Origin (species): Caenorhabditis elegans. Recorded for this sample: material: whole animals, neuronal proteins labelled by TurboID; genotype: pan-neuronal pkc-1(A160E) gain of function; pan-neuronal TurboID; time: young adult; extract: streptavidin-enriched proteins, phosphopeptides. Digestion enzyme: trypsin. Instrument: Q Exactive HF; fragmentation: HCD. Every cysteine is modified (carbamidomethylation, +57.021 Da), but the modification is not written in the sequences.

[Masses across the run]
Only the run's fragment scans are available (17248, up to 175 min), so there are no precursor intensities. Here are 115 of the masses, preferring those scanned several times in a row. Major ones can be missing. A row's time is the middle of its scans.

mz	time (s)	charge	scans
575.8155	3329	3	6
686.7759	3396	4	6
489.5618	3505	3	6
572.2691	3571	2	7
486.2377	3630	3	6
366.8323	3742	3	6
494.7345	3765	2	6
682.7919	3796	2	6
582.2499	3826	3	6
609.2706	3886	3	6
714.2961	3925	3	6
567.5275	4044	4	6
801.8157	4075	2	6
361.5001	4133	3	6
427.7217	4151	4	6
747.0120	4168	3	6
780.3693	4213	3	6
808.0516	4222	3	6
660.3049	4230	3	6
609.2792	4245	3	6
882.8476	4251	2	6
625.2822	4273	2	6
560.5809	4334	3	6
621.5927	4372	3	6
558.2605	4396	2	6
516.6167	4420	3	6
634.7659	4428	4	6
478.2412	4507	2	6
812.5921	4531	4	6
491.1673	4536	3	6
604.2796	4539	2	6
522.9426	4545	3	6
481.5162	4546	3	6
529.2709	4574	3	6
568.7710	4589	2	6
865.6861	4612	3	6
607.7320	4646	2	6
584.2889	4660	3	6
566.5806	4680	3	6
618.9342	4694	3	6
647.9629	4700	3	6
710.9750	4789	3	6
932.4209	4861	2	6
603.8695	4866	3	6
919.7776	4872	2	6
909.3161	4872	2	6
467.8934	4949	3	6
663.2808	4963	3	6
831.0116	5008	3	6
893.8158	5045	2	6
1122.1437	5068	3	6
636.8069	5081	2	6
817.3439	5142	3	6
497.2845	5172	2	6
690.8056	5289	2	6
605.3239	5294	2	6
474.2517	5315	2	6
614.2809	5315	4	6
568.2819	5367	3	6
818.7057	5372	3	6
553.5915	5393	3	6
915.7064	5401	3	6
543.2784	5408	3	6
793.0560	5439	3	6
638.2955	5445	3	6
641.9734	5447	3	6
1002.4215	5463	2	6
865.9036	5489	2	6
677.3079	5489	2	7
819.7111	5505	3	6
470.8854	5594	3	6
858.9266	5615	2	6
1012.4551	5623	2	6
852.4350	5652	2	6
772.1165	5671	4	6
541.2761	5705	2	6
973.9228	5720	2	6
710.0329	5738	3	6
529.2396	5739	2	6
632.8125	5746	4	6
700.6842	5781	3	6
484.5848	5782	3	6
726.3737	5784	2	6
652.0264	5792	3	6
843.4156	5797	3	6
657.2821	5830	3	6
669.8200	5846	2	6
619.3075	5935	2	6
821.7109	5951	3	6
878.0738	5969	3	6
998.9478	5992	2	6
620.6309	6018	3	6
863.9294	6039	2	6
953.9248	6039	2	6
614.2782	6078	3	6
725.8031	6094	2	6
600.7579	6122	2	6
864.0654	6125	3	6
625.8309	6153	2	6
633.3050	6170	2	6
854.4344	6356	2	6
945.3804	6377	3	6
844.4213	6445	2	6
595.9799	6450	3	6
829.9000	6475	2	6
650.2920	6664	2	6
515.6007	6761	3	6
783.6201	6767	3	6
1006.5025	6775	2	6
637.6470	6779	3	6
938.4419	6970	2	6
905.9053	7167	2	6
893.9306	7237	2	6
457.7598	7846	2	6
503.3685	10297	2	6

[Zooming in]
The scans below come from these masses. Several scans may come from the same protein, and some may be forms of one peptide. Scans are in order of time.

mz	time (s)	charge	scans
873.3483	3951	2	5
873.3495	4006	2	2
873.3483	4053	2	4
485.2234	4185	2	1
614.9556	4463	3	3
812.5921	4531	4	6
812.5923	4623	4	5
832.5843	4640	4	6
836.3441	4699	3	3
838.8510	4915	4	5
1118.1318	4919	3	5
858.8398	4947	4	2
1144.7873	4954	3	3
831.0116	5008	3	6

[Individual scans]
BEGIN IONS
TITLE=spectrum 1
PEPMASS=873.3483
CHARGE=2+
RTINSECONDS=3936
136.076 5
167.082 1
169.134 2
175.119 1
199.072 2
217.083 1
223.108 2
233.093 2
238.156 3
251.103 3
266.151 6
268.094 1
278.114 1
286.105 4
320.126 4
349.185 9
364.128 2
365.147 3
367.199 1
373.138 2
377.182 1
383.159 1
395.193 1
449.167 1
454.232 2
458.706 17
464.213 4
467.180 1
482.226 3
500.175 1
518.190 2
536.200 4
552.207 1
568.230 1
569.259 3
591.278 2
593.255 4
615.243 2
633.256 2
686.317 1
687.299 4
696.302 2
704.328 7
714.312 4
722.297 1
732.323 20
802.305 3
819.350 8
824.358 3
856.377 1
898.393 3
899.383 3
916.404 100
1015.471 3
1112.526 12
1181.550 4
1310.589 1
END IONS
Interpreted peaks: 175.119 (y1+ +R), 349.185 (y3+ +SS), 464.213 (y4+ +D), 593.255 (y5+ +E), 722.297 (y6+ +E), 819.350 (y7+ +P), 916.404 (y8+ +P), 458.706 (y8++), 1015.471 (y9+ +V), 1112.526 (y10+ +P), 251.103 (b2+ +YS), 467.180 (b4+ +SE), 898.393 (y8-H2O+), 899.383 (y8-NH3+), 1181.550 (y11-H3PO4+), 591.278 (y11-H3PO4++), 1310.589 (y12-H3PO4+), 233.093 (b2-H2O+), 320.126 (b3-H2O+), 449.167 (b4-H2O+), 536.200 (b5-H3PO4+), 633.256 (b6-H3PO4+), 732.323 (b7-H3PO4+), 223.108 (a2+), 824.358 (parent-H3PO4++), 199.072 (int. SE-H2O), 217.083 (int. SE), 364.128 (int. S(ph)PV), 568.230 (int. PPEED), 136.076 (Y immonium)
Sequence: YSSES(ph)PVPPEEDSSR
Match confidence: 0.99
Source protein: AO13 ankyrin (unc-44, Q17343)

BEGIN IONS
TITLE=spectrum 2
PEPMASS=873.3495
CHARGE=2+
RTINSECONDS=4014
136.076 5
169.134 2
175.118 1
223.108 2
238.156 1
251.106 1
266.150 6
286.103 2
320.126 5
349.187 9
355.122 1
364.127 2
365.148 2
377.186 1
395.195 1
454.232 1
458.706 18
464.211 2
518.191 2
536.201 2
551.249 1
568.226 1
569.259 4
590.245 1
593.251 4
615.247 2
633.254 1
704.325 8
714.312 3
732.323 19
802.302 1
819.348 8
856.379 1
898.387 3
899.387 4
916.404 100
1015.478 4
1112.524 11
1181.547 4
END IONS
The same precursor as scan 1. Recurring here: scan 1's y3+, y4+, y5+, y7+, y8+, y8++, y9+ and y10+.
Interpreted peaks: 175.118 (y1+ +R), 349.187 (y3+ +SS), 464.211 (y4+ +D), 593.251 (y5+ +E), 819.348 (y7+ +PE), 916.404 (y8+ +P), 458.706 (y8++), 1015.478 (y9+ +V), 1112.524 (y10+ +P), 251.106 (b2+ +YS), 898.387 (y8-H2O+), 899.387 (y8-NH3+), 1181.547 (y11-H3PO4+), 320.126 (b3-H2O+), 536.201 (b5-H3PO4+), 633.254 (b6-H3PO4+), 732.323 (b7-H3PO4+), 223.108 (a2+), 364.127 (int. S(ph)PV), 568.226 (int. PPEED), 136.076 (Y immonium)
Sequence: YSSES(ph)PVPPEEDSSR
Match confidence: 0.95
Alternative assignments: YSS(ph)ESPVPPEEDSSR 0.05
Positional isomers that this scan does not fully resolve.
Source protein: AO13 ankyrin (unc-44, Q17343)

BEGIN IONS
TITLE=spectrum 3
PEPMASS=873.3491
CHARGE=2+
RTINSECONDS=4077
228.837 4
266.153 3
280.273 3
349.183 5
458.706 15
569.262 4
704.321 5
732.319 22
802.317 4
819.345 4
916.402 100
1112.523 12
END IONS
Same precursor as scan 2. Shared peaks include scan 2's y3+, y7+, y8+, y8++ and y10+.
Interpreted peaks: 349.183 (y3+ +SSR), 819.345 (y7+), 916.402 (y8+ +P), 458.706 (y8++), 1112.523 (y10+ +PV), 802.317 (y7-NH3+), 732.319 (b7-H3PO4+)
Sequence: YSSES(ph)PVPPEEDSSR
Match confidence: 0.70
Alternative assignments: YSS(ph)ESPVPPEEDSSR 0.10; YS(ph)SESPVPPEEDSSR 0.10
Positional isomers that this scan does not fully resolve.
Source protein: AO13 ankyrin (unc-44, Q17343)

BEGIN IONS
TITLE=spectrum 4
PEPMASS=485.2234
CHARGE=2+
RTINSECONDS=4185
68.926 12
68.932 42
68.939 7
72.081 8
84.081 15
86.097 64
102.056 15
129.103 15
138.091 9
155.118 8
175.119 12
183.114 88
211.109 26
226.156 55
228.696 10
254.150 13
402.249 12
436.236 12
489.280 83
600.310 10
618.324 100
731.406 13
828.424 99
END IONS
Interpreted peaks: 175.119 (y1+ +R), 402.249 (y3+ +LN), 489.280 (y4+ +S), 618.324 (y5+ +E), 731.406 (y6+ +I), 600.310 (y5-H2O+), 254.150 (b3-H3PO4+), 436.236 (parent-H3PO4++), 86.097 (L/I immonium), 102.056 (E immonium)
Sequence: AS(ph)IESLNR
Match confidence: 0.98
Source protein: AO13 ankyrin (unc-44, Q17343)

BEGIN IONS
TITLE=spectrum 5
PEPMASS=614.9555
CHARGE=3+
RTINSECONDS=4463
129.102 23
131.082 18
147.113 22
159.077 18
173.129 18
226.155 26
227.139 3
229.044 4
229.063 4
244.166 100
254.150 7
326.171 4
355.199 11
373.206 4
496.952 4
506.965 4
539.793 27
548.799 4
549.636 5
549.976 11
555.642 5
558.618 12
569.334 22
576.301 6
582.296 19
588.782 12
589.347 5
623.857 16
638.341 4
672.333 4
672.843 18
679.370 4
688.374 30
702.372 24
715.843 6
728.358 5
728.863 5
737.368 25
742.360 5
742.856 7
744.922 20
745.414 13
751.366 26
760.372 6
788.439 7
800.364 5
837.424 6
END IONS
Interpreted peaks: 147.113 (y1+ +K), 244.166 (y2+ +P), 373.206 (y3+ +E), 569.334 (y5+ +PV), 638.341 (y10++), 159.077 (b2+ +AS), 800.364 (b13++), 129.102 (y1-H2O+), 226.155 (y2-H2O+), 227.139 (y2-NH3+), 355.199 (y3-H2O+), 589.347 (y10-H3PO4++), 672.843 (y11-H3PO4++), 737.368 (y12-H3PO4++), 837.424 (y14-H3PO4++), 254.150 (b3-H2O+), 588.782 (b10-H3PO4++), 751.366 (b13-H3PO4++), 131.082 (a2+), 582.296 (parent-H3PO4+++), 326.171 (int. PVE)
Sequence: ASIES(ph)LNRRS(ph)PVEPK
Match confidence: 0.99
Source protein: AO13 ankyrin (unc-44, Q17343)

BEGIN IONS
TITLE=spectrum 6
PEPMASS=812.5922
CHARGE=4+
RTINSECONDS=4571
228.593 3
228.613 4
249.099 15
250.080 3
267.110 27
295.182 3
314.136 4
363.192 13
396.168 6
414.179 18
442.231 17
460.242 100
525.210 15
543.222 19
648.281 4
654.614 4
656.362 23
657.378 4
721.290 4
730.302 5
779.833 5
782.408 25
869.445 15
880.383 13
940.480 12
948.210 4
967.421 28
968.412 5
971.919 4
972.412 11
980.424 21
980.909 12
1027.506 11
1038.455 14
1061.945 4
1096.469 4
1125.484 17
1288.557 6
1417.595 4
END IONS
Interpreted peaks: 363.192 (y3+ +SEK), 460.242 (y4+ +P), 656.362 (y6+ +PV), 880.383 (y8+ +GS(ph)), 967.421 (y9+ +S), 1038.455 (y10+ +A), 1125.484 (y11+ +S), 1288.557 (y12+ +Y), 1417.595 (y13+ +E), 267.110 (b2+ +EH), 414.179 (b3+ +F), 543.222 (b4+ +E), 730.302 (b12++), 779.833 (b13++ +V), 980.424 (b17++), 1061.945 (b18++ +Y), 442.231 (y4-H2O+), 782.408 (y8-H3PO4+), 869.445 (y9-H3PO4+), 940.480 (y10-H3PO4+), 1027.506 (y11-H3PO4+), 249.099 (b2-H2O+), 396.168 (b3-H2O+), 525.210 (b4-H2O+), 721.290 (b12-H2O++), 1096.469 (b19-H2O++), 314.136 (int. PSE)
Sequence: EHFEPEDDHSHVVGSQEYSASGS(ph)PVPSEK
Match confidence: 0.99
Source protein: AO13 ankyrin (unc-44, Q17343)

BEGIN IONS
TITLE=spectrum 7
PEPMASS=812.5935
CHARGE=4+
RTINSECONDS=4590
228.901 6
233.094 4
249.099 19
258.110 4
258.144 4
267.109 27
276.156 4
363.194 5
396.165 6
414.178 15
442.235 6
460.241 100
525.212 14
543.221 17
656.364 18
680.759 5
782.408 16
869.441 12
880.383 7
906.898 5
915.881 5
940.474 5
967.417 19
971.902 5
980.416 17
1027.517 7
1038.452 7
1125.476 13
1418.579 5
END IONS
Same precursor as scan 6 and at about the same time. Recurring here: that scan's b4+, b17++, y4+, y6+, y8+, y9+, y10+ and y11+.
Interpreted peaks: 276.156 (y2+ +EK), 460.241 (y4+ +PS), 656.364 (y6+ +PV), 880.383 (y8+ +GS(ph)), 967.417 (y9+ +S), 1038.452 (y10+ +A), 1125.476 (y11+ +S), 267.109 (b2+ +EH), 414.178 (b3+ +F), 543.221 (b4+ +E), 680.759 (b11++), 915.881 (b16++), 980.416 (b17++ +E), 258.144 (y2-H2O+), 442.235 (y4-H2O+), 782.408 (y8-H3PO4+), 869.441 (y9-H3PO4+), 940.474 (y10-H3PO4+), 1027.517 (y11-H3PO4+), 249.099 (b2-H2O+), 396.165 (b3-H2O+), 525.212 (b4-H2O+), 971.902 (b17-NH3++), 258.110 (int. QE)
Sequence: EHFEPEDDHSHVVGSQEYSASGS(ph)PVPSEK
Match confidence: 0.99
Source protein: AO13 ankyrin (unc-44, Q17343)

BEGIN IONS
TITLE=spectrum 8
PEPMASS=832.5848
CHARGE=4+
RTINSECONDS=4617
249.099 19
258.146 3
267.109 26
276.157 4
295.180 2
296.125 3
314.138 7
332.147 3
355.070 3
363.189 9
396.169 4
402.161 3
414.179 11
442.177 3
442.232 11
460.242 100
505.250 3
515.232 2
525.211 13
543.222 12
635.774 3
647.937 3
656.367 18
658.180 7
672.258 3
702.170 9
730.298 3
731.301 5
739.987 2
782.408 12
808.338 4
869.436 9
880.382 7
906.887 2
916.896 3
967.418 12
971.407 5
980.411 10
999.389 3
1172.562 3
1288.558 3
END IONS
Against scan 7, this peptide measures about 79.97 Da heavier. Shared peaks include that scan's b2+, b3+, b4+, y2+, y4+, y6+, y8+ and y9+.
Interpreted peaks: 276.157 (y2+ +EK), 363.189 (y3+ +S), 460.242 (y4+ +P), 656.367 (y6+ +PV), 880.382 (y8+ +GS(ph)), 967.418 (y9+ +S), 1288.558 (y12+ +YSA), 731.301 (y20+++), 267.109 (b2+ +EH), 414.179 (b3+ +F), 543.222 (b4+ +E), 730.298 (b12++), 808.338 (b14++ +VG), 258.146 (y2-H2O+), 442.232 (y4-H2O+), 782.408 (y8-H3PO4+), 869.436 (y9-H3PO4+), 635.774 (y12-H2O++), 249.099 (b2-H2O+), 396.169 (b3-H2O+), 525.211 (b4-H2O+), 906.887 (b16-H3PO4++), 971.407 (b17-H3PO4++), 296.125 (int. PSE-H2O), 314.138 (int. PSE)
Sequence: EHFEPEDDHSHVVGS(ph)QEYSASGS(ph)PVPSEK
Match confidence: 0.50
Alternative assignments: EHFEPEDDHSHVVGSQEYS(ph)ASGS(ph)PVPSEK 0.20; EHFEPEDDHSHVVGSQEY(ph)SASGS(ph)PVPSEK 0.20; EHFEPEDDHS(ph)HVVGSQEYSASGS(ph)PVPSEK 0.05
Positional isomers that this scan does not fully resolve.
Source protein: AO13 ankyrin (unc-44, Q17343)

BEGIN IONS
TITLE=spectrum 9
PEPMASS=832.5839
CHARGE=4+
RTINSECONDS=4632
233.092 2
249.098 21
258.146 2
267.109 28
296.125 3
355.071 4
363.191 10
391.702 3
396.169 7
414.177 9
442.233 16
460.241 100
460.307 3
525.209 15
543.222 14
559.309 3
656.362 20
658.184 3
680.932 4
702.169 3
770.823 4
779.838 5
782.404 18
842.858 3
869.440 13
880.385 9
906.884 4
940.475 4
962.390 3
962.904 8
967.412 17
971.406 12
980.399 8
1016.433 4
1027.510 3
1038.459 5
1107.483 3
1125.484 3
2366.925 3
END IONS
Against scan 7, the neutral mass is about 79.96 Da heavier. The peaks in common include scan 7's b3+, b4+, y4+, y6+, y8+, y9+, y10+ and y11+.
Interpreted peaks: 363.191 (y3+ +SEK), 460.241 (y4+ +P), 559.309 (y5+ +V), 656.362 (y6+ +P), 880.385 (y8+ +GS(ph)), 967.412 (y9+ +S), 1038.459 (y10+ +A), 1125.484 (y11+ +S), 267.109 (b2+ +EH), 414.177 (b3+ +F), 543.222 (b4+ +E), 258.146 (y2-H2O+), 442.233 (y4-H2O+), 782.404 (y8-H3PO4+), 391.702 (y8-H3PO4++), 869.440 (y9-H3PO4+), 940.475 (y10-H3PO4+), 1027.510 (y11-H3PO4+), 1107.483 (y11-H2O+), 249.098 (b2-H2O+), 396.169 (b3-H2O+), 525.209 (b4-H2O+), 770.823 (b13-H3PO4++), 842.858 (b15-H3PO4++), 906.884 (b16-H3PO4++), 971.406 (b17-H3PO4++)
Sequence: EHFEPEDDHS(ph)HVVGSQEYSASGS(ph)PVPSEK
Match confidence: 0.60
Alternative assignments: EHFEPEDDHSHVVGS(ph)QEYSASGS(ph)PVPSEK 0.35
Positional isomers that this scan does not fully resolve.
Source protein: AO13 ankyrin (unc-44, Q17343)

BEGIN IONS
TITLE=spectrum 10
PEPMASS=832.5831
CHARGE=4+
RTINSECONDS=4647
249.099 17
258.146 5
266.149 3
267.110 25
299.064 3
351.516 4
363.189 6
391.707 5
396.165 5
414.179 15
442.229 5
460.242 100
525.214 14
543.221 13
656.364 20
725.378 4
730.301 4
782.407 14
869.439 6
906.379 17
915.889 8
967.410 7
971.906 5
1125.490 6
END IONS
Interpreted peaks: 363.189 (y3+ +SEK), 460.242 (y4+ +P), 656.364 (y6+ +PV), 967.410 (y9+ +SGS(ph)), 1125.490 (y11+ +SA), 267.110 (b2+ +EH), 414.179 (b3+ +F), 543.221 (b4+ +E), 730.301 (b12++), 915.889 (b16++), 258.146 (y2-H2O+), 442.229 (y4-H2O+), 725.378 (y7-H3PO4+), 782.407 (y8-H3PO4+), 391.707 (y8-H3PO4++), 869.439 (y9-H3PO4+), 249.099 (b2-H2O+), 396.165 (b3-H2O+), 525.214 (b4-H2O+), 971.906 (b17-NH3++)
Sequence: EHFEPEDDHSHVVGSQEY(ph)SASGS(ph)PVPSEK
Match confidence: 0.45
Alternative assignments: EHFEPEDDHSHVVGS(ph)QEYSASGS(ph)PVPSEK 0.20; EHFEPEDDHSHVVGSQEYS(ph)ASGS(ph)PVPSEK 0.15
Positional isomers that this scan does not fully resolve.
Source protein: AO13 ankyrin (unc-44, Q17343)

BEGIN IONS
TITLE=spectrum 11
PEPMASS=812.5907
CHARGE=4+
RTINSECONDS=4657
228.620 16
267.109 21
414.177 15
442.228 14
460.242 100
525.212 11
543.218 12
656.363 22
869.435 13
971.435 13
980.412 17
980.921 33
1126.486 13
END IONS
The same precursor as scan 6. Shared peaks include scan 6's b2+, b3+, b4+, b17++, y4+ and y6+.
Interpreted peaks: 460.242 (y4+), 656.363 (y6+ +PV), 267.109 (b2+ +EH), 414.177 (b3+ +F), 543.218 (b4+ +E), 980.412 (b17++), 442.228 (y4-H2O+), 869.435 (y9-H3PO4+), 525.212 (b4-H2O+), 980.921 (b17++ M+1)
Sequence: EHFEPEDDHSHVVGSQEYSASGS(ph)PVPSEK
Match confidence: 0.75
Alternative assignments: EHFEPEDDHSHVVGSQEYSAS(ph)GSPVPSEK 0.10
Positional isomers that this scan does not fully resolve.
Source protein: AO13 ankyrin (unc-44, Q17343)

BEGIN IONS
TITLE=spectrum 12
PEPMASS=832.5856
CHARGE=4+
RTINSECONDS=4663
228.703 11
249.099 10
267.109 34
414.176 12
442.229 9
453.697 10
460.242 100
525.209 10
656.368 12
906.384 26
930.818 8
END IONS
Interpreted peaks: 460.242 (y4+), 656.368 (y6+ +PV), 267.109 (b2+ +EH), 414.176 (b3+ +F), 442.229 (y4-H2O+), 249.099 (b2-H2O+), 525.209 (b4-H2O+)
Sequence: EHFEPEDDHSHVVGSQEYS(ph)ASGS(ph)PVPSEK
Match confidence: 0.10
Alternative assignments: EHFEPEDDHSHVVGSQEYSAS(ph)GS(ph)PVPSEK 0.10; EHFEPEDDHS(ph)HVVGSQEYSASGS(ph)PVPSEK 0.10; EHFEPEDDHSHVVGS(ph)QEYSASGS(ph)PVPSEK 0.10
Positional isomers that this scan does not fully resolve.
Source protein: AO13 ankyrin (unc-44, Q17343), if the peptide is right

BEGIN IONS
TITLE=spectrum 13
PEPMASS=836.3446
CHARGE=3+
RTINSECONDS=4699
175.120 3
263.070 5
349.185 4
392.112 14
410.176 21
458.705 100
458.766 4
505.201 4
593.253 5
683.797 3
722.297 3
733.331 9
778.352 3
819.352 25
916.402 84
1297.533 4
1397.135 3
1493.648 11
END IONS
Relative to scan 2, the neutral mass is about 761.33 Da heavier. Shared peaks include scan 2's y1+, y3+, y5+, y7+, y8+ and y8++.
Interpreted peaks: 175.120 (y1+ +R), 349.185 (y3+ +SS), 593.253 (y5+ +ED), 722.297 (y6+ +E), 819.352 (y7+ +P), 410.176 (y7++), 916.402 (y8+ +P), 458.705 (y8++), 263.070 (b2+ +M(ox)D), 392.112 (b3+ +E), 505.201 (b4+ +L), 1297.533 (b11-H3PO4+), 1493.648 (b13-H3PO4+)
Sequence: M(ox)DELEKYSSES(ph)PVPPEEDSSR
Match confidence: 0.65
Alternative assignments: M(ox)DELEKYSS(ph)ESPVPPEEDSSR 0.15; M(ox)DELEKYS(ph)SESPVPPEEDSSR 0.15
Positional isomers that this scan does not fully resolve.
Source protein: AO13 ankyrin (unc-44, Q17343)

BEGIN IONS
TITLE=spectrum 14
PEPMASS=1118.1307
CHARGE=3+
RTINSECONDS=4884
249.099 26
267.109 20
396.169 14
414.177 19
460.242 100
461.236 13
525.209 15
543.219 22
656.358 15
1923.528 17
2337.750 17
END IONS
Interpreted peaks: 460.242 (y4+), 656.358 (y6+ +PV), 267.109 (b2+ +EH), 414.177 (b3+ +F), 543.219 (b4+ +E), 249.099 (b2-H2O+), 396.169 (b3-H2O+), 525.209 (b4-H2O+)
Sequence: EHFEPEDDQEHVVESQEYSASGS(ph)PVPSEK
Match confidence: 0.35
Alternative assignments: EHFEPEDDQEHVVESQEYSAS(ph)GSPVPSEK 0.10; EHFEPEDDQEHVVESQEYS(ph)ASGSPVPSEK 0.10; EHFEPEDDQEHVVES(ph)QEYSASGSPVPSEK 0.05
Positional isomers that this scan does not fully resolve.
Source protein: AO13 ankyrin (unc-44, Q17343), if the peptide is right

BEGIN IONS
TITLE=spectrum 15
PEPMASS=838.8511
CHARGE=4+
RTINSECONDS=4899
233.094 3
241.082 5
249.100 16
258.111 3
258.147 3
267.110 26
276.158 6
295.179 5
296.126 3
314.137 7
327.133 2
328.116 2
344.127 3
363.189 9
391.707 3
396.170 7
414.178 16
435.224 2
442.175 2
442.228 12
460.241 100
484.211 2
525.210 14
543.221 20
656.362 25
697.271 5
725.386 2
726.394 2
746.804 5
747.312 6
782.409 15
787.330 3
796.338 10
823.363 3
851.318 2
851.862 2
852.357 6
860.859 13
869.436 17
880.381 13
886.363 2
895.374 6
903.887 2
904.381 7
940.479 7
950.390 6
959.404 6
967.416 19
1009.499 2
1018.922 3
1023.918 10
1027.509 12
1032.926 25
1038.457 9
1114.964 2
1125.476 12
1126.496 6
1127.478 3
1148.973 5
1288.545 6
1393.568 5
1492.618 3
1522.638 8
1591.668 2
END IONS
Interpreted peaks: 276.158 (y2+ +EK), 363.189 (y3+ +S), 460.241 (y4+ +P), 656.362 (y6+ +PV), 823.363 (y7+ +S(ph)), 880.381 (y8+ +G), 967.416 (y9+ +S), 484.211 (y9++), 1038.457 (y10+ +A), 1125.476 (y11+ +S), 1288.545 (y12+ +Y), 267.110 (b2+ +EH), 414.178 (b3+ +F), 543.221 (b4+ +E), 697.271 (b11++), 746.804 (b12++ +V), 1591.668 (b13+ +V), 796.338 (b13++), 860.859 (b14++ +E), 904.381 (b15++ +S), 1032.926 (b17++ +QE), 258.147 (y2-H2O+), 442.228 (y4-H2O+), 725.386 (y7-H3PO4+), 782.409 (y8-H3PO4+), 391.707 (y8-H3PO4++), 869.436 (y9-H3PO4+), 950.390 (y9-NH3+), 435.224 (y9-H3PO4++), 940.479 (y10-H3PO4+), 1027.509 (y11-H3PO4+), 249.100 (b2-H2O+), 396.170 (b3-H2O+), 525.210 (b4-H2O+), 787.330 (b13-H2O++), 851.862 (b14-H2O++), 895.374 (b15-H2O++), 959.404 (b16-H2O++), 1023.918 (b17-H2O++), 1148.973 (b19-H2O++), 258.111 (int. QE), 296.126 (int. PSE-H2O), 314.137 (int. PSE), 747.312 (b12++ M+1)
Sequence: EHFEPEDDQEHVVESQEYSASGS(ph)PVPSEK
Match confidence: 0.99
Source protein: AO13 ankyrin (unc-44, Q17343)

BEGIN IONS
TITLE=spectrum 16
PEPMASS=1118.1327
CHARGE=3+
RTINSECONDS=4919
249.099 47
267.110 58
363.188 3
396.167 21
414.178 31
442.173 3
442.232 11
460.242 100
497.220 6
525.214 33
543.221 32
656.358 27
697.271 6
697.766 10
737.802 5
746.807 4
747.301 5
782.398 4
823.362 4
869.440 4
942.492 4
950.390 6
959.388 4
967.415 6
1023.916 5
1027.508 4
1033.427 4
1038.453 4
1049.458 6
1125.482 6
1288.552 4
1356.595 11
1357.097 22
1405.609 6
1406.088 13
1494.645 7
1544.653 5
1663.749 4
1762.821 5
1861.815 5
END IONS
Same neutral mass as scan 15, at another charge and at about the same time. Shared peaks include that scan's y3+, y4+, y6+, y7+, y9+, y10+, y11+ and y12+.
Interpreted peaks: 363.188 (y3+ +SEK), 460.242 (y4+ +P), 656.358 (y6+ +PV), 823.362 (y7+ +S(ph)), 967.415 (y9+ +SG), 1038.453 (y10+ +A), 1125.482 (y11+ +S), 1288.552 (y12+ +Y), 267.110 (b2+ +EH), 414.178 (b3+ +F), 543.221 (b4+ +E), 697.271 (b11++), 746.807 (b12++ +V), 442.232 (y4-H2O+), 869.440 (y9-H3PO4+), 950.390 (y9-NH3+), 1027.508 (y11-H3PO4+), 1663.749 (y16-H3PO4+), 1762.821 (y17-H3PO4+), 1356.595 (y25-H3PO4++), 249.099 (b2-H2O+), 396.167 (b3-H2O+), 525.214 (b4-H2O+), 737.802 (b12-H2O++), 1023.916 (b17-H2O++), 697.766 (b11++ M+1), 1357.097 (y25-H3PO4++ M+1)
Sequence: EHFEPEDDQEHVVESQEYSASGS(ph)PVPSEK
Match confidence: 0.98
Source protein: AO13 ankyrin (unc-44, Q17343)

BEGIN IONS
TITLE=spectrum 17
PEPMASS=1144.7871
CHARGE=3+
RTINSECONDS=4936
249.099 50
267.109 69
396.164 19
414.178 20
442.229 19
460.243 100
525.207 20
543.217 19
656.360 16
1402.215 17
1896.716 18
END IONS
Interpreted peaks: 460.243 (y4+), 656.360 (y6+ +PV), 267.109 (b2+ +EH), 414.178 (b3+ +F), 543.217 (b4+ +E), 442.229 (y4-H2O+), 249.099 (b2-H2O+), 396.164 (b3-H2O+), 525.207 (b4-H2O+)
Sequence: EHFEPEDDQEHVVESQEYS(ph)ASGS(ph)PVPSEK
Match confidence: 0.15
Alternative assignments: EHFEPEDDQEHVVESQEYSAS(ph)GS(ph)PVPSEK 0.10; EHFEPEDDQEHVVES(ph)QEYSASGS(ph)PVPSEK 0.10; EHFEPEDDQEHVVESQEY(ph)SASGS(ph)PVPSEK 0.05
Positional isomers that this scan does not fully resolve.
Source protein: AO13 ankyrin (unc-44, Q17343), if the peptide is right

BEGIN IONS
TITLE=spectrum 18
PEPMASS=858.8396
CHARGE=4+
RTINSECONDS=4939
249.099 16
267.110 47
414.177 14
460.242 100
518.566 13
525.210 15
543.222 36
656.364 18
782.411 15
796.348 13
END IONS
Interpreted peaks: 460.242 (y4+), 656.364 (y6+ +PV), 267.110 (b2+ +EH), 414.177 (b3+ +F), 543.222 (b4+ +E), 782.411 (y8-H3PO4+), 249.099 (b2-H2O+), 525.210 (b4-H2O+)
Sequence: EHFEPEDDQEHVVESQEYS(ph)ASGS(ph)PVPSEK
Match confidence: 0.35
Alternative assignments: EHFEPEDDQEHVVES(ph)QEYSASGS(ph)PVPSEK 0.20; EHFEPEDDQEHVVESQEYSAS(ph)GS(ph)PVPSEK 0.15; EHFEPEDDQEHVVESQEY(ph)SASGS(ph)PVPSEK 0.10
Positional isomers that this scan does not fully resolve.
Source protein: AO13 ankyrin (unc-44, Q17343)

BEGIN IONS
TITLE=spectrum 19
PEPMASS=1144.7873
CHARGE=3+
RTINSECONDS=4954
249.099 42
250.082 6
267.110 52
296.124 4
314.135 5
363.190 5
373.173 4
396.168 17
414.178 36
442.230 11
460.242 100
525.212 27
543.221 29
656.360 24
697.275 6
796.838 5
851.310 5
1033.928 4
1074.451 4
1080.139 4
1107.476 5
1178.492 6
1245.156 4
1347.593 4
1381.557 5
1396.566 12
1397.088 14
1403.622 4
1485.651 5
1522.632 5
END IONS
Interpreted peaks: 363.190 (y3+ +SEK), 460.242 (y4+ +P), 656.360 (y6+ +PV), 267.110 (b2+ +EH), 414.178 (b3+ +F), 543.221 (b4+ +E), 697.275 (b11++), 442.230 (y4-H2O+), 1107.476 (y11-H3PO4+), 249.099 (b2-H2O+), 396.168 (b3-H2O+), 525.212 (b4-H2O+), 296.124 (int. PSE-H2O), 314.135 (int. PSE)
Sequence: EHFEPEDDQEHVVESQEYS(ph)ASGS(ph)PVPSEK
Match confidence: 0.35
Alternative assignments: EHFEPEDDQEHVVESQEYSAS(ph)GS(ph)PVPSEK 0.30; EHFEPEDDQEHVVESQEYS(ph)AS(ph)GSPVPSEK 0.10; EHFEPEDDQEHVVES(ph)QEYSASGS(ph)PVPSEK 0.05
Positional isomers that this scan does not fully resolve.
Source protein: AO13 ankyrin (unc-44, Q17343), if the peptide is right

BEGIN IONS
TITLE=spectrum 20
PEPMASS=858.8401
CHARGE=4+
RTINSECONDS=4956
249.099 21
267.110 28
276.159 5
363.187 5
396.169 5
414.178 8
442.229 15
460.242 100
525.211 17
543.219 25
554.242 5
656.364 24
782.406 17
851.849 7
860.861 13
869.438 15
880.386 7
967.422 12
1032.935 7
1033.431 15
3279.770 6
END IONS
Compared with scan 16, the neutral mass is about 79.96 Da heavier. The peaks in common include scan 16's b2+, b3+, b4+, y3+, y4+, y6+ and y9+.
Interpreted peaks: 276.159 (y2+ +EK), 363.187 (y3+ +S), 460.242 (y4+ +P), 656.364 (y6+ +PV), 880.386 (y8+ +GS(ph)), 967.422 (y9+ +S), 267.110 (b2+ +EH), 414.178 (b3+ +F), 543.219 (b4+ +E), 860.861 (b14++), 1032.935 (b17++ +SQE), 442.229 (y4-H2O+), 782.406 (y8-H3PO4+), 869.438 (y9-H3PO4+), 554.242 (y11-H3PO4++), 249.099 (b2-H2O+), 396.169 (b3-H2O+), 525.211 (b4-H2O+), 851.849 (b14-H2O++), 1033.431 (b17++ M+1)
Sequence: EHFEPEDDQEHVVESQEYS(ph)ASGS(ph)PVPSEK
Match confidence: 0.60
Alternative assignments: EHFEPEDDQEHVVESQEY(ph)SASGS(ph)PVPSEK 0.25
Positional isomers that this scan does not fully resolve.
Source protein: AO13 ankyrin (unc-44, Q17343)

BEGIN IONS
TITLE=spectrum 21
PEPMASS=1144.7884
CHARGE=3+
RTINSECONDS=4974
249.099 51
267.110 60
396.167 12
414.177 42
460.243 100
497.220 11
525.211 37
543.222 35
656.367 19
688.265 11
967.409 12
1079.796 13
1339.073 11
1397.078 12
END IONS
Interpreted peaks: 460.243 (y4+), 656.367 (y6+ +PV), 967.409 (y9+ +SGS(ph)), 267.110 (b2+ +EH), 414.177 (b3+ +F), 543.222 (b4+ +E), 249.099 (b2-H2O+), 396.167 (b3-H2O+), 525.211 (b4-H2O+), 688.265 (b11-H2O++)
Sequence: EHFEPEDDQEHVVESQEYS(ph)ASGS(ph)PVPSEK
Match confidence: 0.15
Alternative assignments: EHFEPEDDQEHVVESQEY(ph)SASGS(ph)PVPSEK 0.10; EHFEPEDDQEHVVES(ph)QEYSASGS(ph)PVPSEK 0.10; EHFEPEDDQEHVVESQEYSAS(ph)GS(ph)PVPSEK 0.05
Positional isomers that this scan does not fully resolve.
Source protein: AO13 ankyrin (unc-44, Q17343), if the peptide is right

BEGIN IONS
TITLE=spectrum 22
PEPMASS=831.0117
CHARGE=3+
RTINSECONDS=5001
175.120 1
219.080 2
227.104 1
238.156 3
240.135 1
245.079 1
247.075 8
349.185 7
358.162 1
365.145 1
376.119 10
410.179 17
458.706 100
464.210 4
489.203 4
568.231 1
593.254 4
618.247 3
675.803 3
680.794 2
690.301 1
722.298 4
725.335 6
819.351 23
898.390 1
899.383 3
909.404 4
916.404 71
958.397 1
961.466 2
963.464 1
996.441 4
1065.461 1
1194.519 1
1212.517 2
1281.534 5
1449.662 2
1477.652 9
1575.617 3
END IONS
Relative to scan 2, this peptide measures about 745.33 Da heavier. Recurring here: scan 2's y1+, y3+, y4+, y5+, y7+, y8+ and y8++. Shifted by that mass: that scan's b2+ to 996.441 (b8+ here).
Interpreted peaks: 175.120 (y1+ +R), 349.185 (y3+ +SS), 464.210 (y4+ +D), 593.254 (y5+ +E), 722.298 (y6+ +E), 819.351 (y7+ +P), 410.179 (y7++), 916.404 (y8+ +P), 458.706 (y8++), 247.075 (b2+ +MD), 376.119 (b3+ +E), 489.203 (b4+ +L), 618.247 (b5+ +E), 909.404 (b7+ +KY), 996.441 (b8+ +S), 1212.517 (b10+ +SE), 898.390 (y8-H2O+), 899.383 (y8-NH3+), 1065.461 (b9-H2O+), 1281.534 (b11-H3PO4+), 1477.652 (b13-H3PO4+), 219.080 (a2+), 227.104 (int. PE), 245.079 (int. DE), 358.162 (int. DEL)
Sequence: MDELEKYSSES(ph)PVPPEEDSSR
Match confidence: 0.95
Alternative assignments: MDELEKYSS(ph)ESPVPPEEDSSR 0.05
Positional isomers that this scan does not fully resolve.
Source protein: AO13 ankyrin (unc-44, Q17343)

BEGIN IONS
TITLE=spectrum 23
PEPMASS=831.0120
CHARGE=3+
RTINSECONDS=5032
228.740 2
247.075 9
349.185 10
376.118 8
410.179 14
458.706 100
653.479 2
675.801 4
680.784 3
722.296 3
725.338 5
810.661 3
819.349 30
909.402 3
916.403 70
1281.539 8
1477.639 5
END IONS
Same precursor as scan 22. Recurring here: scan 22's b3+, b7+, y3+, y6+, y7+, y7++, y8+ and y8++.
Interpreted peaks: 349.185 (y3+ +SSR), 722.296 (y6+ +EED), 819.349 (y7+ +P), 410.179 (y7++), 916.403 (y8+ +P), 458.706 (y8++), 247.075 (b2+ +MD), 376.118 (b3+ +E), 909.402 (b7+), 1281.539 (b11-H3PO4+)
Sequence: MDELEKYSSES(ph)PVPPEEDSSR
Match confidence: 0.65
Alternative assignments: MDELEKYSS(ph)ESPVPPEEDSSR 0.15; MDELEKYS(ph)SESPVPPEEDSSR 0.10
Positional isomers that this scan does not fully resolve.
Source protein: AO13 ankyrin (unc-44, Q17343)

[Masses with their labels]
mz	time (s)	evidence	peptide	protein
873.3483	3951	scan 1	YSSES(ph)PVPPEEDSSR	unc-44
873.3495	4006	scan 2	YSSES(ph)PVPPEEDSSR (site uncertain)	unc-44
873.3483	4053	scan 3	YSSES(ph)PVPPEEDSSR (site uncertain)	unc-44
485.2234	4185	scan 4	AS(ph)IESLNR	unc-44
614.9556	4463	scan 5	ASIES(ph)LNRRS(ph)PVEPK	unc-44
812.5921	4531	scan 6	EHFEPEDDHSHVVGSQEYSASGS(ph)PVPSEK	unc-44
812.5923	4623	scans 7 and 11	EHFEPEDDHSHVVGSQEYSASGS(ph)PVPSEK	unc-44
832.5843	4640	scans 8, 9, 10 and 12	EHFEPEDDHS(ph)HVVGSQEYSASGS(ph)PVPSEK (site uncertain)	unc-44
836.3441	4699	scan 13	M(ox)DELEKYSSES(ph)PVPPEEDSSR (site uncertain)	unc-44
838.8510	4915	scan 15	EHFEPEDDQEHVVESQEYSASGS(ph)PVPSEK	unc-44
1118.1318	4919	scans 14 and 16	EHFEPEDDQEHVVESQEYSASGS(ph)PVPSEK	unc-44
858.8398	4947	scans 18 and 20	EHFEPEDDQEHVVESQEYS(ph)ASGS(ph)PVPSEK (site uncertain)	unc-44
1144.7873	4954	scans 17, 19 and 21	EHFEPEDDQEHVVESQEYS(ph)ASGS(ph)PVPSEK (only a guess)	unc-44, if the peptide is right
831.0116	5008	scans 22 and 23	MDELEKYSSES(ph)PVPPEEDSSR (site uncertain)	unc-44

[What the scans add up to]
- Scans 1, 2, 3, 4, 5, 6, 7, 8, 9, 10, 11, 13, 15, 16, 18, 20, 22 and 23: 6 peptides of AO13 ankyrin (unc-44, Q17343). These scans cover residues 5656-5684, 5760-5780, 5793-5821 and 6063-6077 of its 6994 residues. Scans 12, 14, 17, 19 and 21 may belong here too.